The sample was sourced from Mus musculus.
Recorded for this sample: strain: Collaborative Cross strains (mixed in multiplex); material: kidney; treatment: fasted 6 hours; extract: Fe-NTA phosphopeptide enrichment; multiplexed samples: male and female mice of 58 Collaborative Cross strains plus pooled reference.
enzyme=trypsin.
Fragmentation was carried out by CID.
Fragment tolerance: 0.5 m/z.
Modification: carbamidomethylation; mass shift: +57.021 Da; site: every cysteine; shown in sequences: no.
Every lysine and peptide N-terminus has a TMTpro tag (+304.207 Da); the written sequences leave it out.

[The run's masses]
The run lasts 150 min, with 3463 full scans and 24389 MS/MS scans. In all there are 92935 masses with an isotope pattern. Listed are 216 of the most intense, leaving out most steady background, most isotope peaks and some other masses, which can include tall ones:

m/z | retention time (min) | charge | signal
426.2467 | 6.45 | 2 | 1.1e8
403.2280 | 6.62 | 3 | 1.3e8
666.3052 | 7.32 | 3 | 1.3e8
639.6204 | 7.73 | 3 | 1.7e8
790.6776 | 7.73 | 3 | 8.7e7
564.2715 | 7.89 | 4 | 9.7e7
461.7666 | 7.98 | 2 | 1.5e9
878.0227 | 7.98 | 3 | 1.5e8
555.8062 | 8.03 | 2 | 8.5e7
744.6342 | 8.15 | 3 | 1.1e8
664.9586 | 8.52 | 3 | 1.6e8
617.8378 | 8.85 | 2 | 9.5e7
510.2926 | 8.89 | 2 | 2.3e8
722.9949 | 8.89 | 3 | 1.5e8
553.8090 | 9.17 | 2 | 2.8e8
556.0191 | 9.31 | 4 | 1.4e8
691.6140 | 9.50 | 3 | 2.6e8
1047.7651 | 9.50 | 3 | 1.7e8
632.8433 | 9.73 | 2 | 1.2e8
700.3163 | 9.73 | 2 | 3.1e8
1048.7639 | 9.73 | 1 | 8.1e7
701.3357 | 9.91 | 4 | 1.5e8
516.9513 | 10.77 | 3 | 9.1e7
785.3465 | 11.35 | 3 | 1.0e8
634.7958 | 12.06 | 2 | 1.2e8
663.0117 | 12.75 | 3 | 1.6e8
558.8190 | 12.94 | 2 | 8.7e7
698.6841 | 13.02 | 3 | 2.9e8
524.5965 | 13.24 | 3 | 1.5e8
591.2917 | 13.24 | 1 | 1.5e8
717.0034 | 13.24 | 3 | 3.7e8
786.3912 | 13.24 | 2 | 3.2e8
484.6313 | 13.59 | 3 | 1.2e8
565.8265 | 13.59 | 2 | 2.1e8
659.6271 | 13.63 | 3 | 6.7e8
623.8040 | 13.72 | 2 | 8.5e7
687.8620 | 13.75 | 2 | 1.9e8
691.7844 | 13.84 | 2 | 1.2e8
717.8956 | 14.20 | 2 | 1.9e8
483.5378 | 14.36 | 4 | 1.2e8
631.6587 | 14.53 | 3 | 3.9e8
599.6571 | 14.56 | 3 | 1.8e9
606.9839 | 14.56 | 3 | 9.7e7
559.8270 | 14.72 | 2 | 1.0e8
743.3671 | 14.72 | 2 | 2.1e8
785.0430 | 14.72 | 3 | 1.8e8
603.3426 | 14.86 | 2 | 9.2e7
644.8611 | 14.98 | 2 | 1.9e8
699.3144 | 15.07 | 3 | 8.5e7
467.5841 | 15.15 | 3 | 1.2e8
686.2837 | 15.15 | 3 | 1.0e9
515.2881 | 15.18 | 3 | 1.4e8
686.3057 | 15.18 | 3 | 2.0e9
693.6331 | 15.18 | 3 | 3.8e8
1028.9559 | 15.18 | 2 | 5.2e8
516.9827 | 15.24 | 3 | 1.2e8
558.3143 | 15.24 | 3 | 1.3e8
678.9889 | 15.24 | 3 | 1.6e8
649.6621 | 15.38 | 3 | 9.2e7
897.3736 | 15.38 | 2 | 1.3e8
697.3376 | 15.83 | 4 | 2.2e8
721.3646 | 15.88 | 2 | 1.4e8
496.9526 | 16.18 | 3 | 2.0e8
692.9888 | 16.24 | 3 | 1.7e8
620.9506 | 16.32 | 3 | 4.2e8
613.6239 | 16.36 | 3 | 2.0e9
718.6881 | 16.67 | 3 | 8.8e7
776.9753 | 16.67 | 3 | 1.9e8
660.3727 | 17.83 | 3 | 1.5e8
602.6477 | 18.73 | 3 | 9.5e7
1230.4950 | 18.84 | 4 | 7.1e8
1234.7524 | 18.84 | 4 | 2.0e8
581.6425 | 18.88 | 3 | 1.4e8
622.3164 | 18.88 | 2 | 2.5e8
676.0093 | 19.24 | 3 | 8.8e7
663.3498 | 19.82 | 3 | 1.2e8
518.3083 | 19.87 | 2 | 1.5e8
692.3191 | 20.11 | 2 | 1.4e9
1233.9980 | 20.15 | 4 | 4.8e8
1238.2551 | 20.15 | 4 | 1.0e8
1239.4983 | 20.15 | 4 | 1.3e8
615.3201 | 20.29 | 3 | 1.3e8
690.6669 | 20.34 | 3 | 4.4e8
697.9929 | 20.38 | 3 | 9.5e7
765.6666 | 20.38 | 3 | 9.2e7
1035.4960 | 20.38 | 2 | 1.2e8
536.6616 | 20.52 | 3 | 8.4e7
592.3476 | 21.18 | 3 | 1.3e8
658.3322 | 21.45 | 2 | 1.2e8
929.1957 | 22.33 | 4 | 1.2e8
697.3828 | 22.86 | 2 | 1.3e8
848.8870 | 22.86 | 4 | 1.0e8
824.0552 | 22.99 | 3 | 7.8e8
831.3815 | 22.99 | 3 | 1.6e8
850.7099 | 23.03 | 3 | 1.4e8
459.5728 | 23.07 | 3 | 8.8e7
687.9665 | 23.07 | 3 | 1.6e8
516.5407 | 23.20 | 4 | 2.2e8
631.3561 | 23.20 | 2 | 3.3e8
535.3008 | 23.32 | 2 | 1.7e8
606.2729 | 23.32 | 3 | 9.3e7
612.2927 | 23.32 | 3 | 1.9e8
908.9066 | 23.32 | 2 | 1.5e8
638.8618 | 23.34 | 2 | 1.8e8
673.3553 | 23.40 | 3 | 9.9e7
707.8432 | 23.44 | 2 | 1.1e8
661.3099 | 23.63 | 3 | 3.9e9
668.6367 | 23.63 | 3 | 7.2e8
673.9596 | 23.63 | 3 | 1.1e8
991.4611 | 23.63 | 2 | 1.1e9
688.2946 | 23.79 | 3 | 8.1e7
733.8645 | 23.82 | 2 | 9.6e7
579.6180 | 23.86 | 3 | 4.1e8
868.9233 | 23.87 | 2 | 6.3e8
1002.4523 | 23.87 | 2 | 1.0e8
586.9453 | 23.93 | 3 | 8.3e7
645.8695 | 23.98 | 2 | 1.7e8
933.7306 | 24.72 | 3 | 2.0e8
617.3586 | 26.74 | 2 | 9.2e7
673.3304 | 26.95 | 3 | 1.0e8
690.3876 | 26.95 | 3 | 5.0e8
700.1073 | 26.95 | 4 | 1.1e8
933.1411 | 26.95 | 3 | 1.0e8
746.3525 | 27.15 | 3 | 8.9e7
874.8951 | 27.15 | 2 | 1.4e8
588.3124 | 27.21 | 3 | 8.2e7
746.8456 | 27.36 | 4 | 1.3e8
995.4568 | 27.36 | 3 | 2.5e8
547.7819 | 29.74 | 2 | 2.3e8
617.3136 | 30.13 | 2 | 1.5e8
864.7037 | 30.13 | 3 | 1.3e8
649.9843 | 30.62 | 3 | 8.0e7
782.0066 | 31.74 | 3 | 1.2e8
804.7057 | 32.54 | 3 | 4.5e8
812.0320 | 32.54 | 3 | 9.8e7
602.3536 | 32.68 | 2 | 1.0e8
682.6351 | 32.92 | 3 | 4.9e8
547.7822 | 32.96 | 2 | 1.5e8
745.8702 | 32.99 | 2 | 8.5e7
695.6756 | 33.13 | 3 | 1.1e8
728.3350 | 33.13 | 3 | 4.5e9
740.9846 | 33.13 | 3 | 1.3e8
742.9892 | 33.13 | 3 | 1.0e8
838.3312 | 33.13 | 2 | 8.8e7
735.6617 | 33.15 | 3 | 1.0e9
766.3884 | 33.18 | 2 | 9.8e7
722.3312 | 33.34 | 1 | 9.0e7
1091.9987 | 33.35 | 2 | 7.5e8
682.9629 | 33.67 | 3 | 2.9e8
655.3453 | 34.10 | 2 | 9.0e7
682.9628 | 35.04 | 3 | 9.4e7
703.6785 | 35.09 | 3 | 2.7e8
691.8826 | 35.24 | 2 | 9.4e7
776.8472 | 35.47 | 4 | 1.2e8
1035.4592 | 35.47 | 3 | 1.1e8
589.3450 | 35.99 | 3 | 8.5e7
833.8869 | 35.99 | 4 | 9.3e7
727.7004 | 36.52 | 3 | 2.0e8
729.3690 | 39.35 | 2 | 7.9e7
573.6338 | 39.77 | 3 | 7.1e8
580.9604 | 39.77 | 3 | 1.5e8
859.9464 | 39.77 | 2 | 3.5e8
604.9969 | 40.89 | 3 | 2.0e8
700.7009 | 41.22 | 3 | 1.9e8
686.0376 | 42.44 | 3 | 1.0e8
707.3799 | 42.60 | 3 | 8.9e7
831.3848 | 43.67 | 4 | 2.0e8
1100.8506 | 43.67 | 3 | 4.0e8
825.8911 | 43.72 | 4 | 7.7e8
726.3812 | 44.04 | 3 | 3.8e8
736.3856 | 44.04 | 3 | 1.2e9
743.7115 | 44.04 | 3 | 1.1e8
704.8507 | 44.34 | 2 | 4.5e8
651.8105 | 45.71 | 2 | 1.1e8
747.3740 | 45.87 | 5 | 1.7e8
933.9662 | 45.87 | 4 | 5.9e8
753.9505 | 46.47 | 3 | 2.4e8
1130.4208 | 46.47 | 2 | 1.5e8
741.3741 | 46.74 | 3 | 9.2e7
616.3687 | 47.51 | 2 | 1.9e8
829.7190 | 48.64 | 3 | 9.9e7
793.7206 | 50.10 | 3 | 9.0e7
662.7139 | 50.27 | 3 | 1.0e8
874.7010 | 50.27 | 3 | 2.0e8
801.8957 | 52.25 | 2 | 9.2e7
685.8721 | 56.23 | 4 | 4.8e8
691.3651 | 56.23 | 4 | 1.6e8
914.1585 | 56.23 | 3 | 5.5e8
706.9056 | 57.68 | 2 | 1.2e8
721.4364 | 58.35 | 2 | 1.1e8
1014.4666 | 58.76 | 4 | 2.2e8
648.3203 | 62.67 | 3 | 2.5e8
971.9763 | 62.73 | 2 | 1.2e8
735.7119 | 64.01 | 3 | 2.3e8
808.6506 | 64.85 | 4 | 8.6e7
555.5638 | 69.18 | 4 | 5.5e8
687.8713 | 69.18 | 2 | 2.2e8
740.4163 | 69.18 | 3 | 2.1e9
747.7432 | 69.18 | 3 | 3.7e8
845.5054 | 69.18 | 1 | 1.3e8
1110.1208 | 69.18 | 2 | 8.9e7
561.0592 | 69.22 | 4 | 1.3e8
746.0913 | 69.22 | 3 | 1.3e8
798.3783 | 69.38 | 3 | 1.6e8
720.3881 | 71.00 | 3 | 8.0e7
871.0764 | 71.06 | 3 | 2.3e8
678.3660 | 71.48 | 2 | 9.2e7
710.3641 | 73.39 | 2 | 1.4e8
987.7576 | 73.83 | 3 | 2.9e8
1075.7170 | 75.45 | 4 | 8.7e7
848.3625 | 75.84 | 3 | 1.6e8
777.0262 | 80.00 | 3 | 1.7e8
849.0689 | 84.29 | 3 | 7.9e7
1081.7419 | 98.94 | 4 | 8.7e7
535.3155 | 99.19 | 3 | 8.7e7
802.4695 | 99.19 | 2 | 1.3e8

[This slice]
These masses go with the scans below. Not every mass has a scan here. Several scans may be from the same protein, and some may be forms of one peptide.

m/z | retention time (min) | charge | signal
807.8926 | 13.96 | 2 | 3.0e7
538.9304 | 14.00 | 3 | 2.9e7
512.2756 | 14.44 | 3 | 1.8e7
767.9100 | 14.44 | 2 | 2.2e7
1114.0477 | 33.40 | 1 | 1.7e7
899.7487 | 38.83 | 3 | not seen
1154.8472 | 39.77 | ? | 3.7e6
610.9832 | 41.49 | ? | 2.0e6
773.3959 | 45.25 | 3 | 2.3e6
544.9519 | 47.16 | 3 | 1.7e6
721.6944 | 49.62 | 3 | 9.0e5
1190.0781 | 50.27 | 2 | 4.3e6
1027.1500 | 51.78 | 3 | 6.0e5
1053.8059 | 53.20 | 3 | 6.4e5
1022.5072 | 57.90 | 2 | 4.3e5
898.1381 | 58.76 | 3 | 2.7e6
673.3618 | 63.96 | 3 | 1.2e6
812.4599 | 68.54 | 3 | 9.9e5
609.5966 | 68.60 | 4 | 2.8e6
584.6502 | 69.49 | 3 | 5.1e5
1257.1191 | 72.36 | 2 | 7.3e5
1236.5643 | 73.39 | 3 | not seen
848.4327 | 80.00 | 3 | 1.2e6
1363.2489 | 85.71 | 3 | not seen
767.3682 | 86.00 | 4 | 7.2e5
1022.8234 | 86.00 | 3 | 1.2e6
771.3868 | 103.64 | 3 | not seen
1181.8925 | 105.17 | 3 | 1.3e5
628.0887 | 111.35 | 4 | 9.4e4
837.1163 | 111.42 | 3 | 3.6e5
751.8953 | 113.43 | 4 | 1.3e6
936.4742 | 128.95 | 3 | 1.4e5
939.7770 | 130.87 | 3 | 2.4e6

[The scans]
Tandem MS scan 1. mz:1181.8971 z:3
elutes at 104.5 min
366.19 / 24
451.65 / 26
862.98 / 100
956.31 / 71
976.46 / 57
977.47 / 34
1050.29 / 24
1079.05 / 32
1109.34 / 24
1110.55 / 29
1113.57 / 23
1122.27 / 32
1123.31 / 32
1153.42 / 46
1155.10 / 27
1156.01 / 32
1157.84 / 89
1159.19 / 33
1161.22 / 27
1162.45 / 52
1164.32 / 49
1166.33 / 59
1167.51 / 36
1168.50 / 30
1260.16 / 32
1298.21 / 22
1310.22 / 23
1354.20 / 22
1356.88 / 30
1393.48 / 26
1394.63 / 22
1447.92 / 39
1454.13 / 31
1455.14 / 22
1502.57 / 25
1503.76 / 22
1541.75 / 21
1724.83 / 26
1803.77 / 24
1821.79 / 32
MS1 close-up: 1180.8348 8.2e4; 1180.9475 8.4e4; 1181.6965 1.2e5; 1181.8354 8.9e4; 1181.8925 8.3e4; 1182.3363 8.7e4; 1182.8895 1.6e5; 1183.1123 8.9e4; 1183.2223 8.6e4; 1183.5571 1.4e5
Labelled peaks: 976.46 y8, 1502.57 y14, 1161.22 y22^2+, 1393.48 b11, 1050.29 b18^2+, 1079.05 b19^2+, 1122.27 b20^2+, 956.31 b16-H2O^2+, 977.47 y8 isotope, 1394.63 b11 isotope, 1503.76 y14 isotope
Peptide: QSGLGSQCTGLFSTTVLGGSSS[+79.9663]APNLQDYAR (20%); or QSGLGSQCTGLFSTTVLGGSS[+79.9663]SAPNLQDYAR (15%); or QSGLGSQCTGLFSTTVLGGS[+79.9663]SSAPNLQDYAR (15%)
Localization is not certain.
Protein: Inositol hexakisphosphate and diphosphoinositol-pentakisphosphate kinase 1 (Ppip5k1, A2ARP1), if the peptide is right

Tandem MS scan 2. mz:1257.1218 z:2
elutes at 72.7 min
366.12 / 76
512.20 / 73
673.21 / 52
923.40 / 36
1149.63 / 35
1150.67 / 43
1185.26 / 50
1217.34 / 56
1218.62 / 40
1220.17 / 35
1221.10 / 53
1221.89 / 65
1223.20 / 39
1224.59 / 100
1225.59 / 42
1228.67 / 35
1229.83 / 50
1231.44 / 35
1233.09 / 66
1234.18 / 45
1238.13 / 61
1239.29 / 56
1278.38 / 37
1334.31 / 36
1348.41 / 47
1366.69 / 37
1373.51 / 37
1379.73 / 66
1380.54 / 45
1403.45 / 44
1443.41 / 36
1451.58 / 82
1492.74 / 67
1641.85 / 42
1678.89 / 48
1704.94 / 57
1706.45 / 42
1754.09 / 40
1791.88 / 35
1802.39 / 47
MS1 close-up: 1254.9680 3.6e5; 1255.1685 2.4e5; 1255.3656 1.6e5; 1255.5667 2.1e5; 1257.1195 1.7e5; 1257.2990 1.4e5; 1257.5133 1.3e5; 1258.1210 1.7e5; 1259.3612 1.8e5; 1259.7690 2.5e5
Labelled peaks: 1150.67 y7, 1379.73 y9, 1492.74 y10, 1704.94 y12, 923.40 b6-H3PO4, 1380.54 y9 isotope
Peptide: SYSS[+79.9663]PDITQALQEEEK (65%); or S[+79.9663]YSSPDITQALQEEEK (15%); or SYS[+79.9663]SPDITQALQEEEK (10%)
Localization is not certain.
Protein: Ubiquitin carboxyl-terminal hydrolase 8 (Usp8, Q80U87)

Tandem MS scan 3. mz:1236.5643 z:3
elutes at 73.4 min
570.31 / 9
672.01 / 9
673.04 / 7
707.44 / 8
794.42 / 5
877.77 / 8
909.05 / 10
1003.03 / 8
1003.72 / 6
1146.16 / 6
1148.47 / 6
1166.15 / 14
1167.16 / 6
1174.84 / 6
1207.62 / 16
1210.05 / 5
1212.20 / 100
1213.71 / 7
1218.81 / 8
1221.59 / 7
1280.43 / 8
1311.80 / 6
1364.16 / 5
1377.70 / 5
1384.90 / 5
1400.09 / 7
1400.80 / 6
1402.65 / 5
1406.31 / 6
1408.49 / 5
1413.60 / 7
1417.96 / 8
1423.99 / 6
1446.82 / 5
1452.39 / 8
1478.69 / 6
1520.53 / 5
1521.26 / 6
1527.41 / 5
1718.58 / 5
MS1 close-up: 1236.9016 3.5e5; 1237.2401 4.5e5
Labelled peaks: 570.31 y5, 707.44 y6, 877.77 y8, 672.01 y12^2+, 909.05 y16^2+, 1166.15 y21^2+, 1280.43 y23^2+, 1377.70 b9, 794.42 b5-H3PO4, 1478.69 b11-H3PO4, 1402.65 b23-H3PO4^2+, 1452.39 b24-H3PO4^2+, 1520.53 b25-H3PO4^2+, 1718.58 b29-H3PO4^2+, 1146.16 b29-H3PO4^3+
Peptide: GTFS[+79.9663]DQELDAQSLDDEDDSLQHAVHPALNR (60%); or GT[+79.9663]FSDQELDAQSLDDEDDSLQHAVHPALNR (30%)
Localization is not certain.
Protein: SLAIN motif-containing protein 2 (Slain2, Q8CI08)

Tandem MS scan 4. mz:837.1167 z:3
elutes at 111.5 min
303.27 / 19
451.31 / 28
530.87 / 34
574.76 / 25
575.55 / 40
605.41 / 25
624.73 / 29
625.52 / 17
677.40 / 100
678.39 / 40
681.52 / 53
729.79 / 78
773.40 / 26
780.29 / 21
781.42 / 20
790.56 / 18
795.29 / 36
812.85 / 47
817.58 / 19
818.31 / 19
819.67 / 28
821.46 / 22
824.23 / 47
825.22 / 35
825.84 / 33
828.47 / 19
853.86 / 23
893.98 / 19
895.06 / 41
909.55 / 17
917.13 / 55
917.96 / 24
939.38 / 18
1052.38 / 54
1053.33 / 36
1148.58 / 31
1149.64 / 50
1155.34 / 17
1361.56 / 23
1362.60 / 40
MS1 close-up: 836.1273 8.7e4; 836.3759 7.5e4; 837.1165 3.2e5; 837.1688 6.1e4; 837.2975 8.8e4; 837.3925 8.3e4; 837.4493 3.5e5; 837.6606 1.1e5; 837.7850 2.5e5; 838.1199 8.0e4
Labelled peaks: 451.31 y1, 677.40 y3, 1148.58 y7, 574.76 y7^2+, 939.38 b5, 1052.38 b6, 1149.64 b7, 624.73 b8^2+, 1361.56 b9, 917.13 b13^2+, 575.55 b7^2+ or b8-H3PO4^2+, 729.79 b10^2+ or y10^2+, 824.23 b4 or y4, 678.39 y3 isotope, 1053.33 b6 isotope
Peptide: SHS[+79.9663]QDIPVIPNLFPEK (95%)
Protein: Sodium-dependent multivitamin transporter (Slc5a6, Q5U4D8)

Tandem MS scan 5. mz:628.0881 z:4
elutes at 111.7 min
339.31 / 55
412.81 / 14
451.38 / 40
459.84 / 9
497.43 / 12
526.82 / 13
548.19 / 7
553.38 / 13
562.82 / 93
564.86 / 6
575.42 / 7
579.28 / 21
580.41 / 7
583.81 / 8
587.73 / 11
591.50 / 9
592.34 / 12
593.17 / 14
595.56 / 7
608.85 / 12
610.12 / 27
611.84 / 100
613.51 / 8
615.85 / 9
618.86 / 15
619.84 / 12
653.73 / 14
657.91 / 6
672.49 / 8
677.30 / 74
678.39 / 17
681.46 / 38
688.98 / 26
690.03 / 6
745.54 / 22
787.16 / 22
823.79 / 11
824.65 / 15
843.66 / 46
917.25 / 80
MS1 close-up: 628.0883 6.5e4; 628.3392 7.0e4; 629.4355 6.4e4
Same neutral mass as scan 4, at another charge and at about the same time. Shared peaks include that scan's b13^2+, y1 and y3.
Labelled peaks: 451.38 y1, 677.30 y3, 339.31 y3^2+, 824.65 y4, 787.16 b11^2+, 917.25 b13^2+, 615.85 b8-H2O^2+, 412.81 b4^2+ or y4^2+, 843.66 y12^2+ or b12^2+
Peptide: SHS[+79.9663]QDIPVIPNLFPEK (70%); or S[+79.9663]HSQDIPVIPNLFPEK (30%)
Localization is not certain.
Protein: Sodium-dependent multivitamin transporter (Slc5a6, Q5U4D8)

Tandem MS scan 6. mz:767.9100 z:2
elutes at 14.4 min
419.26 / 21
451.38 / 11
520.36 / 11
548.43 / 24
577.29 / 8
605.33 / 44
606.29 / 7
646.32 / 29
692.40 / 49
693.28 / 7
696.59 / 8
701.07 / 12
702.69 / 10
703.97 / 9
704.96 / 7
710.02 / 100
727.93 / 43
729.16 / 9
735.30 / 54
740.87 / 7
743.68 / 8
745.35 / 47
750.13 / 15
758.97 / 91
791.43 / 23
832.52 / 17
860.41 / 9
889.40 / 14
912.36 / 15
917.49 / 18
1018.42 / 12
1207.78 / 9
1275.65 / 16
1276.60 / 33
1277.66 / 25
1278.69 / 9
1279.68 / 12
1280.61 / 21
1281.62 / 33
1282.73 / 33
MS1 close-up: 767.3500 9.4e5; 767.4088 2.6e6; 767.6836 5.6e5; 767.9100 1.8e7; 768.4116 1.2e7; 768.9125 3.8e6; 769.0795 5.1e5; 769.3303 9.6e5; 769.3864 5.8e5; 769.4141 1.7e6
Labelled peaks: 451.38 y1, 548.43 y2, 605.33 y3, 692.40 y4, 791.43 y5, 419.26 b1, 520.36 b2, 577.29 b3, 860.41 y6-H3PO4, 917.49 y7-H3PO4, 1018.42 y8-H3PO4, 646.32 b4-H3PO4, 745.35 b5-H3PO4, 832.52 b6-H3PO4, 912.36 b6-H2O, 889.40 b7-H3PO4, 758.97 precursor-H2O^2+, 606.29 y3 isotope, 693.28 y4 isotope
Peptide: NTGS[+79.9663]VSGPK (99%)
Protein: Solute carrier family 12 member 1 (Slc12a1, P55014)

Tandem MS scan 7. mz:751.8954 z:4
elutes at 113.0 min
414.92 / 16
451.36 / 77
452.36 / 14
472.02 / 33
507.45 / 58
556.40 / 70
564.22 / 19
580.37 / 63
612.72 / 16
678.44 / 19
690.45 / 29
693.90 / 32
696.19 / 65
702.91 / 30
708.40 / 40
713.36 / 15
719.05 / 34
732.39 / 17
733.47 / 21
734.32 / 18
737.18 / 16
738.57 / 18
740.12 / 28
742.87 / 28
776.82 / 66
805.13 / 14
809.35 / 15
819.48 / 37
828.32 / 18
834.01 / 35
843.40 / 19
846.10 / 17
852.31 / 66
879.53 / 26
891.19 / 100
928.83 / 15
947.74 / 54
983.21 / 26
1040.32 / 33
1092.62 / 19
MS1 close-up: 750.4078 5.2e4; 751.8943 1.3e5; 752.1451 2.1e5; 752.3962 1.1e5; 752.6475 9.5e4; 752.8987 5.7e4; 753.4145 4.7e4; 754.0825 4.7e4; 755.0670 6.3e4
Labelled peaks: none
Peptide: no peptide assigned

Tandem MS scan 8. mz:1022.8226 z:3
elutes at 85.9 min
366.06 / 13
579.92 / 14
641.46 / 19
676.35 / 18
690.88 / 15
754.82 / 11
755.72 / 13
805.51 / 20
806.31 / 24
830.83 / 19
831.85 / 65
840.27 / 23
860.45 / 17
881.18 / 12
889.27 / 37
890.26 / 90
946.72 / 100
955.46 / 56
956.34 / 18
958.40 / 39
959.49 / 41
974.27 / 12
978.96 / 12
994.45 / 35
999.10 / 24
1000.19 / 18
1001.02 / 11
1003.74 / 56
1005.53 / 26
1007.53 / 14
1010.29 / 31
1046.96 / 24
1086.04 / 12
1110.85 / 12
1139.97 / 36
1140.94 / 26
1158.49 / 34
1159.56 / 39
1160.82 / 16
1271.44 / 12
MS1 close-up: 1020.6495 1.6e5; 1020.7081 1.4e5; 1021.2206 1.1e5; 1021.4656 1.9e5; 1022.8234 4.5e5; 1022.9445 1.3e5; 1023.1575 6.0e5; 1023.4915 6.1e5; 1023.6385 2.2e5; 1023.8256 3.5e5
Labelled peaks: 676.35 y3, 958.40 y5, 1158.49 y7, 579.92 y7^2+, 1271.44 y8, 754.82 b10^2+, 805.51 b11^2+, 860.45 y5-H3PO4, 889.27 b13-H2O^2+
Peptide: EECPEAMEVETSVISIDS[+79.9663]PQK (90%)
Protein: TP53-binding protein 1 (Tp53bp1, P70399)

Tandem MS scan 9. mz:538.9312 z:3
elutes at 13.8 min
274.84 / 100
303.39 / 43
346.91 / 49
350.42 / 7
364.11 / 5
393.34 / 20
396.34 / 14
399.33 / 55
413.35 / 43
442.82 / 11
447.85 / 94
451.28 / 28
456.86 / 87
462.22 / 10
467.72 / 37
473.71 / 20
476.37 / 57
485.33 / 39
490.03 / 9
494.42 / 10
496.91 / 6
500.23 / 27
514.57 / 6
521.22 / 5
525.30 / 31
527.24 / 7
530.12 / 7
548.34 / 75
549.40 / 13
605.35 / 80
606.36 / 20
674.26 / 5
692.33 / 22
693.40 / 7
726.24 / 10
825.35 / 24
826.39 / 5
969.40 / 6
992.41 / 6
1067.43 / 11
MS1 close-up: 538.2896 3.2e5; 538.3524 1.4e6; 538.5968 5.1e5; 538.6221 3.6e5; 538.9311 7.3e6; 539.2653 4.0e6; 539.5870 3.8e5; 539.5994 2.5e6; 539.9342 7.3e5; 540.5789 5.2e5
Relative to scan 6, the neutral mass is about 79.97 Da heavier. The peaks in common include scan 6's y1, y2, y3 and y4.
Labelled peaks: 451.28 y1, 548.34 y2, 274.84 y2^2+, 605.35 y3, 303.39 y3^2+, 692.33 y4, 346.91 y4^2+, 396.34 y5^2+, 462.22 b5^2+, 1067.43 b7, 726.24 b4-H3PO4, 364.11 b4-H3PO4^2+, 825.35 b5-H3PO4, 413.35 b5-H3PO4^2+, 992.41 b6-H2O, 456.86 b6-H3PO4^2+, 969.40 b7-H3PO4, 485.33 b7-H3PO4^2+, 525.30 b7-H2O^2+, 549.40 y2 isotope, 606.36 y3 isotope, 693.40 y4 isotope, 826.39 b5-H3PO4 isotope
Peptide: NT[+79.9663]GS[+79.9663]VSGPK (99%)
Protein: Solute carrier family 12 member 1 (Slc12a1, P55014)

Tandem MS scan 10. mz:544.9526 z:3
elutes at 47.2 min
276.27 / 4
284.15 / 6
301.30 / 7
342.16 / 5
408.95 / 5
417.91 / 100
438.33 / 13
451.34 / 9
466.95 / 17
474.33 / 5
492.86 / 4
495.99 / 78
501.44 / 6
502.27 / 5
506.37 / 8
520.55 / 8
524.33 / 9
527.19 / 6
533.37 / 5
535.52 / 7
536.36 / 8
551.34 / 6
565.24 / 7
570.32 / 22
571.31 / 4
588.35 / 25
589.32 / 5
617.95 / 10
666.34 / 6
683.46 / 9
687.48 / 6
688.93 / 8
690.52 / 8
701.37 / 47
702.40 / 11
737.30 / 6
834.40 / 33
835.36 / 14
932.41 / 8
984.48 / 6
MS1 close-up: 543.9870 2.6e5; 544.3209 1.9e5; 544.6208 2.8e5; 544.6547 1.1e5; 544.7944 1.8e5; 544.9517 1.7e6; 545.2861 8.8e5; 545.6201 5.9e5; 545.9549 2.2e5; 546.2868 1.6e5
Labelled peaks: 342.16 y2, 536.36 y4, 932.41 y8, 466.95 y8^2+, 501.44 b2, 588.35 b3, 701.37 b4, 984.48 b7, 492.86 b7^2+, 617.95 b9^2+, 301.30 y3-H3PO4, 438.33 y4-H3PO4, 551.34 y5-H3PO4, 276.27 y5-H3PO4^2+, 666.34 y6-H3PO4, 737.30 y7-H3PO4, 834.40 y8-H3PO4, 474.33 y9-H3PO4^2+, 570.32 b3-H2O, 683.46 b4-H2O, 417.91 y8-H3PO4^2+ or y7^2+, 571.31 b3-H2O isotope, 589.32 b3 isotope, 702.40 b4 isotope
Peptide: PVSIPADLHGS[+79.9663]R (99%)
Protein: Amyloid beta precursor protein binding family B member 2 (Apbb2, Q9DBR4)

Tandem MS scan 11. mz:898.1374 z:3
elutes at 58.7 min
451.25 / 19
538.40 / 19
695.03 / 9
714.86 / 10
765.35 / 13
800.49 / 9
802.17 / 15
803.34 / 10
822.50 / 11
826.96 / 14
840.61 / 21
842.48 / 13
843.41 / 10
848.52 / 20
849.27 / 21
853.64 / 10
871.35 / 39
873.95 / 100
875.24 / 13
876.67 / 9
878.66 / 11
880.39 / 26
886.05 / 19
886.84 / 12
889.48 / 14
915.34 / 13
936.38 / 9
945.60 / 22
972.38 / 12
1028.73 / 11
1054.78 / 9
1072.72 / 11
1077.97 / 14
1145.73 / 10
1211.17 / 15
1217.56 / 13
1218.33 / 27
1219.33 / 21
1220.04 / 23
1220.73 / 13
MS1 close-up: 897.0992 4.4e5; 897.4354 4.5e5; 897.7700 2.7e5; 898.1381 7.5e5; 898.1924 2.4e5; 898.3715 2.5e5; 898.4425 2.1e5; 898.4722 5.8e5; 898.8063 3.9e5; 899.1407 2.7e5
Labelled peaks: 451.25 y1, 538.40 y2, 765.35 y4, 1077.97 b17^2+, 972.38 b16-H3PO4^2+, 1072.72 b18-H3PO4^2+, 915.34 b15-H3PO4^2+ or b14^2+
Peptide: NSVSINRPAMSAS[+79.9663]EVNISK (55%); or NSVSINRPAMS[+79.9663]ASEVNISK (20%)
Localization is not certain.
Protein: Triacylglycerol hydrolase DDHD2 (Ddhd2, Q80Y98), if the peptide is right

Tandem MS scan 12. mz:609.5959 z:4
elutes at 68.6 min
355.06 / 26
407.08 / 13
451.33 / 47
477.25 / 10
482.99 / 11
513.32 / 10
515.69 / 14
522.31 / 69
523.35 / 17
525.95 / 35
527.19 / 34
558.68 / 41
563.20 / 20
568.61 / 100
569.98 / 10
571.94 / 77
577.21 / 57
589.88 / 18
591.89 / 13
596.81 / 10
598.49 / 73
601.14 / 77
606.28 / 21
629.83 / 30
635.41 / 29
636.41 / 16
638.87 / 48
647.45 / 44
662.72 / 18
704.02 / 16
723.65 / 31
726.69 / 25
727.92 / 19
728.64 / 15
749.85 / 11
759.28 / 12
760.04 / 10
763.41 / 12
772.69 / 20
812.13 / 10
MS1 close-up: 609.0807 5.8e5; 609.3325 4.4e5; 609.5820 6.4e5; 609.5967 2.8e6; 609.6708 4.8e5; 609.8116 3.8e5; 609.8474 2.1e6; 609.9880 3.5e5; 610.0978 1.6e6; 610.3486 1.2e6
Labelled peaks: 451.33 y1, 522.31 y2, 635.41 y3, 763.41 y4, 571.94 y7^2+, 749.85 y10^2+, 647.45 b8^2+, 704.02 b9^2+, 772.69 b10^2+, 601.14 b12^3+, 477.25 b6-H3PO4^2+, 598.49 b8-H3PO4^2+, 723.65 b10-H3PO4^2+, 523.35 y2 isotope
Peptide: VNRPS[+79.9663]LLEIHEQLAK (99%)
Protein: Solute carrier family 12 member 1 (Slc12a1, P55014)

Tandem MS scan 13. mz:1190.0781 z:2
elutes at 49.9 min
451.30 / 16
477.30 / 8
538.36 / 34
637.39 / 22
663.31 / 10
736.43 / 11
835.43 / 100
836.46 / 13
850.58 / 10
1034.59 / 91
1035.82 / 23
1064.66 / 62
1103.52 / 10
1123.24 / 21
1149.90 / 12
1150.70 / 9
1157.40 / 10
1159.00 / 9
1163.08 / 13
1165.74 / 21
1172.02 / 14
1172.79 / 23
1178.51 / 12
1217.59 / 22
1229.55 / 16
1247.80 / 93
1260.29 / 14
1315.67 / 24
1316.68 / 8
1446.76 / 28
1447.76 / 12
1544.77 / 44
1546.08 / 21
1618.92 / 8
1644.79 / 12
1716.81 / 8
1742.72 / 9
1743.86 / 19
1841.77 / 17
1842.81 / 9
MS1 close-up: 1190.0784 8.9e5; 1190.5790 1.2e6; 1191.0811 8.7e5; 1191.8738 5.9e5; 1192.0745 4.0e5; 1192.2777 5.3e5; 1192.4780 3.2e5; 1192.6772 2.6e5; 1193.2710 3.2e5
Labelled peaks: 451.30 y1, 538.36 y2, 637.39 y3, 736.43 y4, 850.58 y5, 1034.59 y7, 1315.67 y9, 1544.77 y12, 1716.81 y14, 477.30 b2, 663.31 b3, 835.43 b5, 1064.66 b8, 1178.51 b9, 1742.72 b14, 1841.77 b15, 1103.52 y8-H3PO4, 1217.59 y9-H3PO4, 1446.76 y12-H3PO4, 1618.92 y14-H3PO4, 1644.79 b14-H3PO4, 1743.86 b15-H3PO4, 836.46 b5 isotope, 1316.68 y9 isotope, 1447.76 y12-H3PO4 isotope, 1842.81 b15 isotope
Peptide: ATWGDGGDNS[+79.9663]PSNVVSK (99%)
Protein: Synaptosomal-associated protein 23 (Snap23, O09044)

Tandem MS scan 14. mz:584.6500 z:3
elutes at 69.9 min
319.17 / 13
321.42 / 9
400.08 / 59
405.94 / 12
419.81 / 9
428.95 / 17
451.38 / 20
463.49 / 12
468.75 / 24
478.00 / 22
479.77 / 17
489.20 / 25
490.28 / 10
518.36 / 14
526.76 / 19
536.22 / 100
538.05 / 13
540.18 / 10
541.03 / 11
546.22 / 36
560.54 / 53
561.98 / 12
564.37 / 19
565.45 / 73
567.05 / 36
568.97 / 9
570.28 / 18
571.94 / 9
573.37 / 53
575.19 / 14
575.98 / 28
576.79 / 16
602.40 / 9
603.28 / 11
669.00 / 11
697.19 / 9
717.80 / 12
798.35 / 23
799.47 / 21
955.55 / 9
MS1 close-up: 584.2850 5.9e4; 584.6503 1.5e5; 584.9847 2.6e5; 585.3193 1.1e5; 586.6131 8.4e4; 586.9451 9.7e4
Labelled peaks: 319.17 y3, 489.20 y5, 602.40 y6, 798.35 y8, 400.08 y8^2+, 575.98 b9^2+, 717.80 b12^2+, 428.95 b7-H3PO4^2+, 468.75 b7-H2O^2+, 567.05 b9-H2O^2+, 490.28 y5 isotope
Peptide: LGS[+79.9663]PAGSPVLGISGR (45%); or LGSPAGS[+79.9663]PVLGISGR (45%)
Localization is not certain.
Protein: Diacylglycerol kinase theta (Dgkq, Q6P5E8)

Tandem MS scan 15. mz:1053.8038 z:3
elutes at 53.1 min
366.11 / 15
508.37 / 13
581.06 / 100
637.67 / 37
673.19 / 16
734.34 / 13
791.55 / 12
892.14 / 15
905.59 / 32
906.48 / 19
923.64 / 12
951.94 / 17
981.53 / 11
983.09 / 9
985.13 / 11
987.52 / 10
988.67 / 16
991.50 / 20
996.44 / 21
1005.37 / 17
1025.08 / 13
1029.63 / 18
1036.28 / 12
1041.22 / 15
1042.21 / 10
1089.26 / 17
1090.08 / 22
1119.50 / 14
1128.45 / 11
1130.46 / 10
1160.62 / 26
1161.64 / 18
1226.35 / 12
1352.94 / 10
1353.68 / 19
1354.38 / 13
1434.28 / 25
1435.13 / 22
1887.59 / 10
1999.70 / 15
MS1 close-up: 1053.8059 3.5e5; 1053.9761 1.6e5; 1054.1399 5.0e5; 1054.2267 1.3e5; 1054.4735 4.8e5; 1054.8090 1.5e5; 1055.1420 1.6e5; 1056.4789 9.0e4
Labelled peaks: 508.37 y2, 734.34 y4, 791.55 y5, 905.59 y7, 1160.62 y10, 581.06 y10^2+, 892.14 y16^2+, 1130.46 y21^2+, 988.67 b7, 1999.70 b17, 991.50 b17-H2O^2+, 637.67 y3 or y11^2+, 1128.45 b9-H2O or b20^2+, 906.48 y7 isotope, 1161.64 y10 isotope
Peptide: TGS[+79.9663]PSSSASACS[+79.9663]PGGMLPSAGGGPEGK (35%); or TGSPS[+79.9663]SSASACS[+79.9663]PGGMLPSAGGGPEGK (10%); or TGSPSS[+79.9663]SASACS[+79.9663]PGGMLPSAGGGPEGK (5%); or TGSPSSSAS[+79.9663]ACS[+79.9663]PGGMLPSAGGGPEGK (5%)
Localization is not certain.
Protein: Zinc finger protein 503 (Znf503, Q7TMA2), if the peptide is right

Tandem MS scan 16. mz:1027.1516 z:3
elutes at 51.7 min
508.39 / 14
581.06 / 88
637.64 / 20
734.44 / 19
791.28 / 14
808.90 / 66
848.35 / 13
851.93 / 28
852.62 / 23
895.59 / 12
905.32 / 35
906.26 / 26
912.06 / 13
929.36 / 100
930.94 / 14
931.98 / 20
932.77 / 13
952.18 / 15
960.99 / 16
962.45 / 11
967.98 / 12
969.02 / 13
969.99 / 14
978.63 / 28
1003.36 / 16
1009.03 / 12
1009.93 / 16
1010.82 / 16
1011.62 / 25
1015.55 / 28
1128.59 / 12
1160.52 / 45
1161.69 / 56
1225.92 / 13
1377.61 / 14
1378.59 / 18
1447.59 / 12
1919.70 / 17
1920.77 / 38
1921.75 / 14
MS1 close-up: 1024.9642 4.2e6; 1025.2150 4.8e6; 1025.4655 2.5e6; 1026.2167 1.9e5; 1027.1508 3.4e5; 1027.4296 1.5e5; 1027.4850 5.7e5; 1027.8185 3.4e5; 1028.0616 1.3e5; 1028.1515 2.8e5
Labelled peaks: 508.39 y2, 734.44 y4, 791.28 y5, 848.35 y6, 905.32 y7, 1160.52 y10, 581.06 y10^2+, 808.90 y15^2+, 851.93 y16^2+, 931.98 y17^2+, 1010.82 y19^2+, 1225.92 y24^2+, 1377.61 b11, 1919.70 b17, 1009.03 b18^2+, 1128.59 b9-H2O, 1003.36 b19-H3PO4^2+, 637.64 y11^2+ or y3, 906.26 y7 isotope
Peptide: TGS[+79.9663]PSSSASACSPGGMLPSAGGGPEGK (45%); or TGSPS[+79.9663]SSASACSPGGMLPSAGGGPEGK (10%); or TGSPSS[+79.9663]SASACSPGGMLPSAGGGPEGK (10%); or TGSPSSSAS[+79.9663]ACSPGGMLPSAGGGPEGK (10%)
Localization is not certain.
Protein: Zinc finger protein 503 (Znf503, Q7TMA2), if the peptide is right

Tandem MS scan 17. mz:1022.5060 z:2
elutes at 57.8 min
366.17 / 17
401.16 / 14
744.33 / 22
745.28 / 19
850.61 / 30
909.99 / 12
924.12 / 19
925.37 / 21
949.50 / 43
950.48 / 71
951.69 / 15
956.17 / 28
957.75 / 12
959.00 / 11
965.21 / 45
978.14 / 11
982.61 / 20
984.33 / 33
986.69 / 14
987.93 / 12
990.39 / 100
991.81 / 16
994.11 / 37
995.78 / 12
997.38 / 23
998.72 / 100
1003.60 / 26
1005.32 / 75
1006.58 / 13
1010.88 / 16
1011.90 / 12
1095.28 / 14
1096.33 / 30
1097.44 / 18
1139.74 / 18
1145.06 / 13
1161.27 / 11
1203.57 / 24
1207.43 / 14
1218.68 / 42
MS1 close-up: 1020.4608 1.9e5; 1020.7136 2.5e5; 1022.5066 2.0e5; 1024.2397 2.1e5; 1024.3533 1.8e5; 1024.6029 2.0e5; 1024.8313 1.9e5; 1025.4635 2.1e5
Labelled peaks: 744.33 y7, 998.72 y9, 1095.28 y10, 850.61 b5, 949.50 b6, 997.38 y10-H3PO4
Peptide: STPFIVPSS[+79.9663]PTEQGGR (75%); or STPFIVPS[+79.9663]SPTEQGGR (15%)
Localization is not certain.
Protein: TP53-binding protein 1 (Tp53bp1, P70399)

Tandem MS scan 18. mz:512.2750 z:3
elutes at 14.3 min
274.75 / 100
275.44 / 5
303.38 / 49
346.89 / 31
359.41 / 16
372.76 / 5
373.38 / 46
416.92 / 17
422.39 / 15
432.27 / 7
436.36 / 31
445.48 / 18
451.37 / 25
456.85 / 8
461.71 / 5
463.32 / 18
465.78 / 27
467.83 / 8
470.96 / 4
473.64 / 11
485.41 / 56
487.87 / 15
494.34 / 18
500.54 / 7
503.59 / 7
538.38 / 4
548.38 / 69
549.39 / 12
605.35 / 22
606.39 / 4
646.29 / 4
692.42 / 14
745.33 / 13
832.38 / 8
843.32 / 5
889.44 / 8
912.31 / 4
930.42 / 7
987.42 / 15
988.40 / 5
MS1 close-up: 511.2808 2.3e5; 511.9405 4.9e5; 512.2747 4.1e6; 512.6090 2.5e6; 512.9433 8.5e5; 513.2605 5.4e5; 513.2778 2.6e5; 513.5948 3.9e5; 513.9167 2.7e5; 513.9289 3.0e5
Same neutral mass as scan 6, at another charge and at about the same time. A modification may sit on another residue here, which would move the fragments between the two sites. The peaks in common include scan 6's y1, y2, y3 and y4.
Labelled peaks: 451.37 y1, 548.38 y2, 274.75 y2^2+, 605.35 y3, 303.38 y3^2+, 692.42 y4, 346.89 y4^2+, 372.76 b4^2+, 843.32 b5, 422.39 b5^2+, 930.42 b6, 465.78 b6^2+, 987.42 b7, 494.34 b7^2+, 646.29 b4-H3PO4, 745.33 b5-H3PO4, 373.38 b5-H3PO4^2+, 832.38 b6-H3PO4, 912.31 b6-H2O, 416.92 b6-H3PO4^2+, 456.85 b6-H2O^2+, 889.44 b7-H3PO4, 445.48 b7-H3PO4^2+, 485.41 b7-H2O^2+, 549.39 y2 isotope, 606.39 y3 isotope, 988.40 b7 isotope
Peptide: NT[+79.9663]GSVSGPK (55%); or NTGS[+79.9663]VSGPK (45%)
Localization is not certain.
Protein: Solute carrier family 12 member 1 (Slc12a1, P55014)

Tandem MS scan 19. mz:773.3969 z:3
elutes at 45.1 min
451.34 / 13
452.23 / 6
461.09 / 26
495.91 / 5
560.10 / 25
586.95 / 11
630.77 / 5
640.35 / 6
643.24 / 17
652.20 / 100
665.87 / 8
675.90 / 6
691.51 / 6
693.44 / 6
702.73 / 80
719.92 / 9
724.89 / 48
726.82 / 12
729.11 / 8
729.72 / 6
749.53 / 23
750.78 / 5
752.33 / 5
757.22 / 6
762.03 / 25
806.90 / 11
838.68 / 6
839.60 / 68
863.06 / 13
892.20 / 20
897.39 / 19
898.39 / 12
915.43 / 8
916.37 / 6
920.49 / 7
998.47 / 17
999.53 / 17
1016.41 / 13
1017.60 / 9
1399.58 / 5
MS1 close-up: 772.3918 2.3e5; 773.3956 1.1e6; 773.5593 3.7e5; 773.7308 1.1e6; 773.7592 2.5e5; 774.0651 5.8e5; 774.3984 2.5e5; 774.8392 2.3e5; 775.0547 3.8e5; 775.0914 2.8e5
Labelled peaks: 451.34 y1, 920.49 y5, 461.09 y5^2+, 560.10 y7^2+, 652.20 y9^2+, 702.73 y10^2+, 752.33 y11^2+, 729.11 b4, 915.43 b6, 1016.41 b7, 693.44 y10-H2O^2+, 897.39 b6-H2O, 998.47 b7-H2O, 640.35 b10-H2O^2+, 643.24 y9-NH3^2+ or y9-H2O^2+, 898.39 b6-H2O isotope, 1017.60 b7 isotope
Peptide: GS[+79.9663]LSSVTPSPTPENEK (45%); or GSLS[+79.9663]SVTPSPTPENEK (45%); or GSLSS[+79.9663]VTPSPTPENEK (5%)
Localization is not certain.
Protein: Amyloid beta precursor protein binding family B member 2 (Apbb2, Q9DBR4)

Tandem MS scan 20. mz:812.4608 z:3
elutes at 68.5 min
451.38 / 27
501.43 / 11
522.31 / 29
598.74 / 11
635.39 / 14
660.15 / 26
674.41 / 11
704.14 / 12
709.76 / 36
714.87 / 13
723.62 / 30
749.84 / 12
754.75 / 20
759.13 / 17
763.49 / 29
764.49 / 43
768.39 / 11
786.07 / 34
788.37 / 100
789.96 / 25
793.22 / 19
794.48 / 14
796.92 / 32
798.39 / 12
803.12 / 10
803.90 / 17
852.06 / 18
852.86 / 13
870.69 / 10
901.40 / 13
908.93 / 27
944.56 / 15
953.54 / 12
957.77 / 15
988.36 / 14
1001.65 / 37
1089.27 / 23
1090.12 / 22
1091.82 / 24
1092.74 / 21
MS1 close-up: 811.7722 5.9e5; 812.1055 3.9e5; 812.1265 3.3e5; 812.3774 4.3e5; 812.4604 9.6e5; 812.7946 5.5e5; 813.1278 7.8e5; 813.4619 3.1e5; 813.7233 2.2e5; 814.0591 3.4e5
Same neutral mass as scan 12, in a different charge state and at about the same time. Shared peaks include scan 12's b9^2+, y1, y2, y3, y4 and y10^2+.
Labelled peaks: 451.38 y1, 522.31 y2, 635.39 y3, 763.49 y4, 749.84 y10^2+, 674.41 b3, 704.14 b9^2+, 901.40 b12^2+, 957.77 b13^2+, 953.54 b6-H3PO4, 723.62 b10-H3PO4^2+, 788.37 b11-H3PO4^2+, 852.06 b12-H3PO4^2+
Peptide: VNRPS[+79.9663]LLEIHEQLAK (99%)
Protein: Solute carrier family 12 member 1 (Slc12a1, P55014)

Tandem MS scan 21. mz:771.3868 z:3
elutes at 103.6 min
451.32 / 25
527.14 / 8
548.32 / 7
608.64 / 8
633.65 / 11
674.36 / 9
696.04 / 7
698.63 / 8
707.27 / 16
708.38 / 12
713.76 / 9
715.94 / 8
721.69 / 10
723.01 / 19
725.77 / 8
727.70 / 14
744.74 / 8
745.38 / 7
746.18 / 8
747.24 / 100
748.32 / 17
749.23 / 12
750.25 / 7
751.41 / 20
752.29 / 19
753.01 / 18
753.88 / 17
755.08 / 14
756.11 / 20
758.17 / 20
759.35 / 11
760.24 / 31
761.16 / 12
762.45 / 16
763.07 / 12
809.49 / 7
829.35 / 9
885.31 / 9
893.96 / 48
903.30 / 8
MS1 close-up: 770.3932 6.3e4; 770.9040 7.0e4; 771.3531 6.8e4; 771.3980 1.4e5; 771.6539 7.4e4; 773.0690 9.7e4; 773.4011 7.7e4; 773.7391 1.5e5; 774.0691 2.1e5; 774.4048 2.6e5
Labelled peaks: none
Peptide: unassigned

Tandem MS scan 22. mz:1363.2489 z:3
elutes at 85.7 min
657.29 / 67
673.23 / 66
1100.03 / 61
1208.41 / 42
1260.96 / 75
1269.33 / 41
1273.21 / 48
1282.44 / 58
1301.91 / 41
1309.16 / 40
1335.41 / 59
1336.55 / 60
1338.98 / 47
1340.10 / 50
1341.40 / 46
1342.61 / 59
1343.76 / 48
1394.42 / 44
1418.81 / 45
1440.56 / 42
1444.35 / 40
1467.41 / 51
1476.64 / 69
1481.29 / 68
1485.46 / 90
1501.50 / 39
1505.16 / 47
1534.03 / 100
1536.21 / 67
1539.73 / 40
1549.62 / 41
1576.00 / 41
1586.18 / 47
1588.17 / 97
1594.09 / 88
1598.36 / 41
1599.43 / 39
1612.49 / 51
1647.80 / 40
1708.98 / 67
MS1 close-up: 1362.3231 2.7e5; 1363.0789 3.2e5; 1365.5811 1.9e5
Labelled peaks: none
Peptide: none found

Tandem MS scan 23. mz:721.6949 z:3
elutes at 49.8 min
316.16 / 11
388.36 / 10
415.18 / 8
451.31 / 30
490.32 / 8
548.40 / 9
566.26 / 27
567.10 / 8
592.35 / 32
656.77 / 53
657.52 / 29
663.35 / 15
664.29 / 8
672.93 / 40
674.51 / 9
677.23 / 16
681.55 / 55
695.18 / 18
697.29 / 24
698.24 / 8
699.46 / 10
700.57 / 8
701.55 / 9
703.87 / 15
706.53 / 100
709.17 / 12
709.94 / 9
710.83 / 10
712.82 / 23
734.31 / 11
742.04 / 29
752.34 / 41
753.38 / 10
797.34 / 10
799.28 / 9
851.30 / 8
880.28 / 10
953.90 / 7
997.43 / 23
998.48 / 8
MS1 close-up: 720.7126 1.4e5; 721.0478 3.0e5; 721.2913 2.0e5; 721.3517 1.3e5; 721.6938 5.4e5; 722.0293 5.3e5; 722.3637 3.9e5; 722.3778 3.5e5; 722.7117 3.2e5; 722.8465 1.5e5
Labelled peaks: 451.31 y1, 566.26 y2, 752.34 y4, 851.30 y5, 797.34 b4, 997.43 b6, 592.35 b8^2+, 656.77 b9^2+, 706.53 b10^2+, 742.04 b11^2+, 799.28 b12^2+, 663.35 y3-H2O, 734.31 y4-H2O, 880.28 b5-H2O, 657.52 b10-H3PO4^2+, 697.29 b10-H2O^2+, 567.10 y2 isotope, 753.38 y4 isotope, 998.48 b6 isotope
Peptide: ES[+79.9663]PVTVDAEVADDK (98%)
Protein: TP53-binding protein 1 (Tp53bp1, P70399)

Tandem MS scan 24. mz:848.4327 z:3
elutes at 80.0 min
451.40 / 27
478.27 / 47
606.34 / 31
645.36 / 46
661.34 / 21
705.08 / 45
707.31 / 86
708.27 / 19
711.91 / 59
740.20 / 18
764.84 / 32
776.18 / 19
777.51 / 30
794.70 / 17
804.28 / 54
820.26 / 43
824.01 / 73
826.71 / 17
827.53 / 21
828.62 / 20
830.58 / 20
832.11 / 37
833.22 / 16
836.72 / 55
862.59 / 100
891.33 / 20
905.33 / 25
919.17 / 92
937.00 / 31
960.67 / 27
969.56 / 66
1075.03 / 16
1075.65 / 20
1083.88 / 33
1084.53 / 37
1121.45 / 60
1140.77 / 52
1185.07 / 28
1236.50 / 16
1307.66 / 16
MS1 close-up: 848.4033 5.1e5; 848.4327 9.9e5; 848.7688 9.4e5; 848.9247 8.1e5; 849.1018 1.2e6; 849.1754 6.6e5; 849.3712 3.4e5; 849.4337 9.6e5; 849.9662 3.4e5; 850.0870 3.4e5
Labelled peaks: 478.27 y4, 707.31 y6, 820.26 y7, 891.33 y8, 1236.50 y11, 711.91 y13^2+, 776.18 y14^2+, 804.28 b5, 905.33 b6, 1121.45 b8, 1307.66 b10, 826.71 b13^2+, 862.59 b14^2+, 919.17 b15^2+, 969.56 b16^2+, 1084.53 b18^2+, 1185.07 b20^2+, 645.36 b10-H2O^2+, 960.67 b16-H2O^2+, 1075.03 b18-H2O^2+, 606.34 y5 or a3, 705.08 b11^2+ or b4, 708.27 y6 isotope
Peptide: LSEAVTSESVTDEAITQTMAR (99%)
Protein: Threonine synthase-like 2 (Thnsl2, Q80W22)

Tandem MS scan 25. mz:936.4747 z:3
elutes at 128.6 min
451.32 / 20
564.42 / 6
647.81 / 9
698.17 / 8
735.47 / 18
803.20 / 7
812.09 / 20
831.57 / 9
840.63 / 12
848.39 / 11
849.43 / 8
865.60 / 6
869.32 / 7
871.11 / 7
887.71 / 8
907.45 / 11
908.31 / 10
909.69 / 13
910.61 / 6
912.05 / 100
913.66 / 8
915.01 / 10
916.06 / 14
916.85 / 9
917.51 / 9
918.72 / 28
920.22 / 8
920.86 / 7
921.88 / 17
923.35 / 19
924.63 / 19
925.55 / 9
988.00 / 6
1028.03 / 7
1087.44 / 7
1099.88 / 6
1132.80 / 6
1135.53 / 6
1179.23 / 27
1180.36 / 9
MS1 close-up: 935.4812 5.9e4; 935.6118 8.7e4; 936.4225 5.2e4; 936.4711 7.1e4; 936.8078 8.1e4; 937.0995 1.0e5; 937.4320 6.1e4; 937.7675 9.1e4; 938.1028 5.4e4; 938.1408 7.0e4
Labelled peaks: 451.32 y1, 564.42 y2, 735.47 y4, 848.39 y5, 871.11 y13^2+, 647.81 b8^2+, 812.09 b11^2+, 840.63 b12^2+, 915.01 b13-H2O^2+, 988.00 b15-H3PO4^2+, 1028.03 b15-H2O^2+, 831.57 y5-NH3 or b12-H2O^2+, 849.43 y5 isotope
Peptide: EDEMEENLTQVGS[+79.9663]ILGNLK (85%)
Protein: Synaptosomal-associated protein 23 (Snap23, O09044)

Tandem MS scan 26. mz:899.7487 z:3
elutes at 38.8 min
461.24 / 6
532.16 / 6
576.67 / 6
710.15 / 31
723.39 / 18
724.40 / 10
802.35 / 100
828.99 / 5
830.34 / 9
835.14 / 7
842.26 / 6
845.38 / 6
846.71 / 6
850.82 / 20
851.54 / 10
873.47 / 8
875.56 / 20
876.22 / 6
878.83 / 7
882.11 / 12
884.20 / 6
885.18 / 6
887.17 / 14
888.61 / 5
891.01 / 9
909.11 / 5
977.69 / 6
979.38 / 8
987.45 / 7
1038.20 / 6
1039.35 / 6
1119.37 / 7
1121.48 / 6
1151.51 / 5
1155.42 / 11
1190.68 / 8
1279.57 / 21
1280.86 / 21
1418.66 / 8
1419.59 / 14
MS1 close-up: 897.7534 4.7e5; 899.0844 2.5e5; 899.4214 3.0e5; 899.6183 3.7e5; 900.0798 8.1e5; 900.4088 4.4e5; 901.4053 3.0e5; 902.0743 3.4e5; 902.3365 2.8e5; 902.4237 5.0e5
Labelled peaks: 461.24 y5, 532.16 y6, 1121.48 y11, 1418.66 y14, 710.15 y14^2+, 830.34 y16^2+, 1151.51 b8, 1279.57 b9, 846.71 b13^2+, 723.39 b4-H2O
Peptide: AS[+79.9663]PTPAELQPAEDTEDEAAAGSR (80%); or ASPT[+79.9663]PAELQPAEDTEDEAAAGSR (10%)
Localization is not certain.
Protein: Helicase POLQ-like (Helq, Q2VPA6)

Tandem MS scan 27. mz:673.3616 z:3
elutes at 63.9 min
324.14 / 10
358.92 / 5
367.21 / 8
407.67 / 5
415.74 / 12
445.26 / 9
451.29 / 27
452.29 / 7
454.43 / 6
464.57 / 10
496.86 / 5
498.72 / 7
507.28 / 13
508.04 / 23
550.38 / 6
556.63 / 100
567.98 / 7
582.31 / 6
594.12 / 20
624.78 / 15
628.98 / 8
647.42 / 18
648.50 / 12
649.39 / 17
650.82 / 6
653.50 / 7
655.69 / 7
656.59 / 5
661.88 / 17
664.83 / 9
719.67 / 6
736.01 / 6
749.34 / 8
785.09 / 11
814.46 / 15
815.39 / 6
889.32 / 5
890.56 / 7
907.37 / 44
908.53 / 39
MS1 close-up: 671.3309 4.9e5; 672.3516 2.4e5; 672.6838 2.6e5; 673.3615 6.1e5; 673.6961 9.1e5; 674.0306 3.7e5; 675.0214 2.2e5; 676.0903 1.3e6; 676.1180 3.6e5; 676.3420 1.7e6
Labelled peaks: 451.29 y1, 550.38 y2, 647.42 y3, 324.14 y3^2+, 814.46 y4, 407.67 y4^2+, 508.04 y6^2+, 556.63 y7^2+, 507.28 b2, 749.34 b4, 907.37 b6, 454.43 b6^2+, 358.92 y4-H3PO4^2+, 498.72 y6-H2O^2+, 650.82 y10-H3PO4^2+, 445.26 b6-H2O^2+, 452.29 y1 isotope, 815.39 y4 isotope
Peptide: DSLESAPSLS[+79.9663]PVK (99%)
Protein: Centrosome-associated protein 350 (Cep350, E9Q309)

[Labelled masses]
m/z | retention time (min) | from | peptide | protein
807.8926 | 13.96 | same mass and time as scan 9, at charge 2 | NT[+79.9663]GS[+79.9663]VSGPK | Slc12a1
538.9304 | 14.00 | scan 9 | NT[+79.9663]GS[+79.9663]VSGPK | Slc12a1
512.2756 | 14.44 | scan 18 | NT[+79.9663]GSVSGPK (site uncertain) | Slc12a1
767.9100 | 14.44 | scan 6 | NTGS[+79.9663]VSGPK | Slc12a1
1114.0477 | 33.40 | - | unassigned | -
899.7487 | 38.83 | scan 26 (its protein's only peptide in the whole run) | AS[+79.9663]PTPAELQPAEDTEDEAAAGSR (site uncertain) | Helq (rests on one peptide)
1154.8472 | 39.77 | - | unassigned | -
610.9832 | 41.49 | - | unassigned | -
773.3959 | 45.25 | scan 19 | GS[+79.9663]LSSVTPSPTPENEK (site uncertain) | Apbb2
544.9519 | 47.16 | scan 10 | PVSIPADLHGS[+79.9663]R | Apbb2
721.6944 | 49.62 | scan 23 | ES[+79.9663]PVTVDAEVADDK | Tp53bp1
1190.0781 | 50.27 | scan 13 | ATWGDGGDNS[+79.9663]PSNVVSK | Snap23
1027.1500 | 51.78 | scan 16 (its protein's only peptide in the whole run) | TGS[+79.9663]PSSSASACSPGGMLPSAGGGPEGK (only a guess) | Znf503, if the peptide is right (rests on one peptide)
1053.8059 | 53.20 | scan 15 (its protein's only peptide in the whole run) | TGS[+79.9663]PSSSASACS[+79.9663]PGGMLPSAGGGPEGK (only a guess) | Znf503, if the peptide is right (rests on one peptide)
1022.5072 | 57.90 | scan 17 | STPFIVPSS[+79.9663]PTEQGGR (site uncertain) | Tp53bp1
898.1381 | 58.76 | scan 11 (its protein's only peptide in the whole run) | NSVSINRPAMSAS[+79.9663]EVNISK (uncertain) | Ddhd2, if the peptide is right (rests on one peptide)
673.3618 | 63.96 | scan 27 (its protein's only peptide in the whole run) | DSLESAPSLS[+79.9663]PVK | Cep350 (rests on one peptide)
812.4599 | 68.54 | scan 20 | VNRPS[+79.9663]LLEIHEQLAK | Slc12a1
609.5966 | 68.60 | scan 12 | VNRPS[+79.9663]LLEIHEQLAK | Slc12a1
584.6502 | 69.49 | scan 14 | LGS[+79.9663]PAGSPVLGISGR (site uncertain) | Dgkq
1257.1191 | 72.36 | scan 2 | SYSS[+79.9663]PDITQALQEEEK (site uncertain) | Usp8
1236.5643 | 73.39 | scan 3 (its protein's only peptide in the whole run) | GTFS[+79.9663]DQELDAQSLDDEDDSLQHAVHPALNR (site uncertain) | Slain2 (rests on one peptide)
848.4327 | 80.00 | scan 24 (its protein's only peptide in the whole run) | LSEAVTSESVTDEAITQTMAR | Thnsl2 (rests on one peptide)
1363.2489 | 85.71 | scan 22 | unassigned | -
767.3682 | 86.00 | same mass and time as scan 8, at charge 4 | EECPEAMEVETSVISIDS[+79.9663]PQK | Tp53bp1
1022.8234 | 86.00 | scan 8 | EECPEAMEVETSVISIDS[+79.9663]PQK | Tp53bp1
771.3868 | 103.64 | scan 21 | unassigned | -
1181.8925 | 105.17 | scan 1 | QSGLGSQCTGLFSTTVLGGSSS[+79.9663]APNLQDYAR (only a guess) | Ppip5k1, if the peptide is right
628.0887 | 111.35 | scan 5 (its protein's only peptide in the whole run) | SHS[+79.9663]QDIPVIPNLFPEK (site uncertain) | Slc5a6 (rests on one peptide)
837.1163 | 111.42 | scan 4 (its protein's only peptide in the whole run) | SHS[+79.9663]QDIPVIPNLFPEK | Slc5a6 (rests on one peptide)
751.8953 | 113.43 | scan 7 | unassigned | -
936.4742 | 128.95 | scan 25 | EDEMEENLTQVGS[+79.9663]ILGNLK | Snap23
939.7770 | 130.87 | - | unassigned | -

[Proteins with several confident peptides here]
- Scans 6, 9, 12, 18 and 20: 2 peptides of Solute carrier family 12 member 1 (Slc12a1, P55014). These scans cover residues 113-136 of its 1095 residues.
- Scans 8, 17 and 23: 3 peptides of TP53-binding protein 1 (Tp53bp1, P70399). These scans cover residues 374-389, 702-722 and 850-863 of its 1969 residues.
- Scans 10 and 19: 2 peptides of Amyloid beta precursor protein binding family B member 2 (Apbb2, Q9DBR4). These scans cover residues 320-331 and 333-348 of its 760 residues.
- Scans 13 and 25: 2 peptides of Synaptosomal-associated protein 23 (Snap23, O09044). These scans cover residues 101-117 and 148-166 of its 210 residues.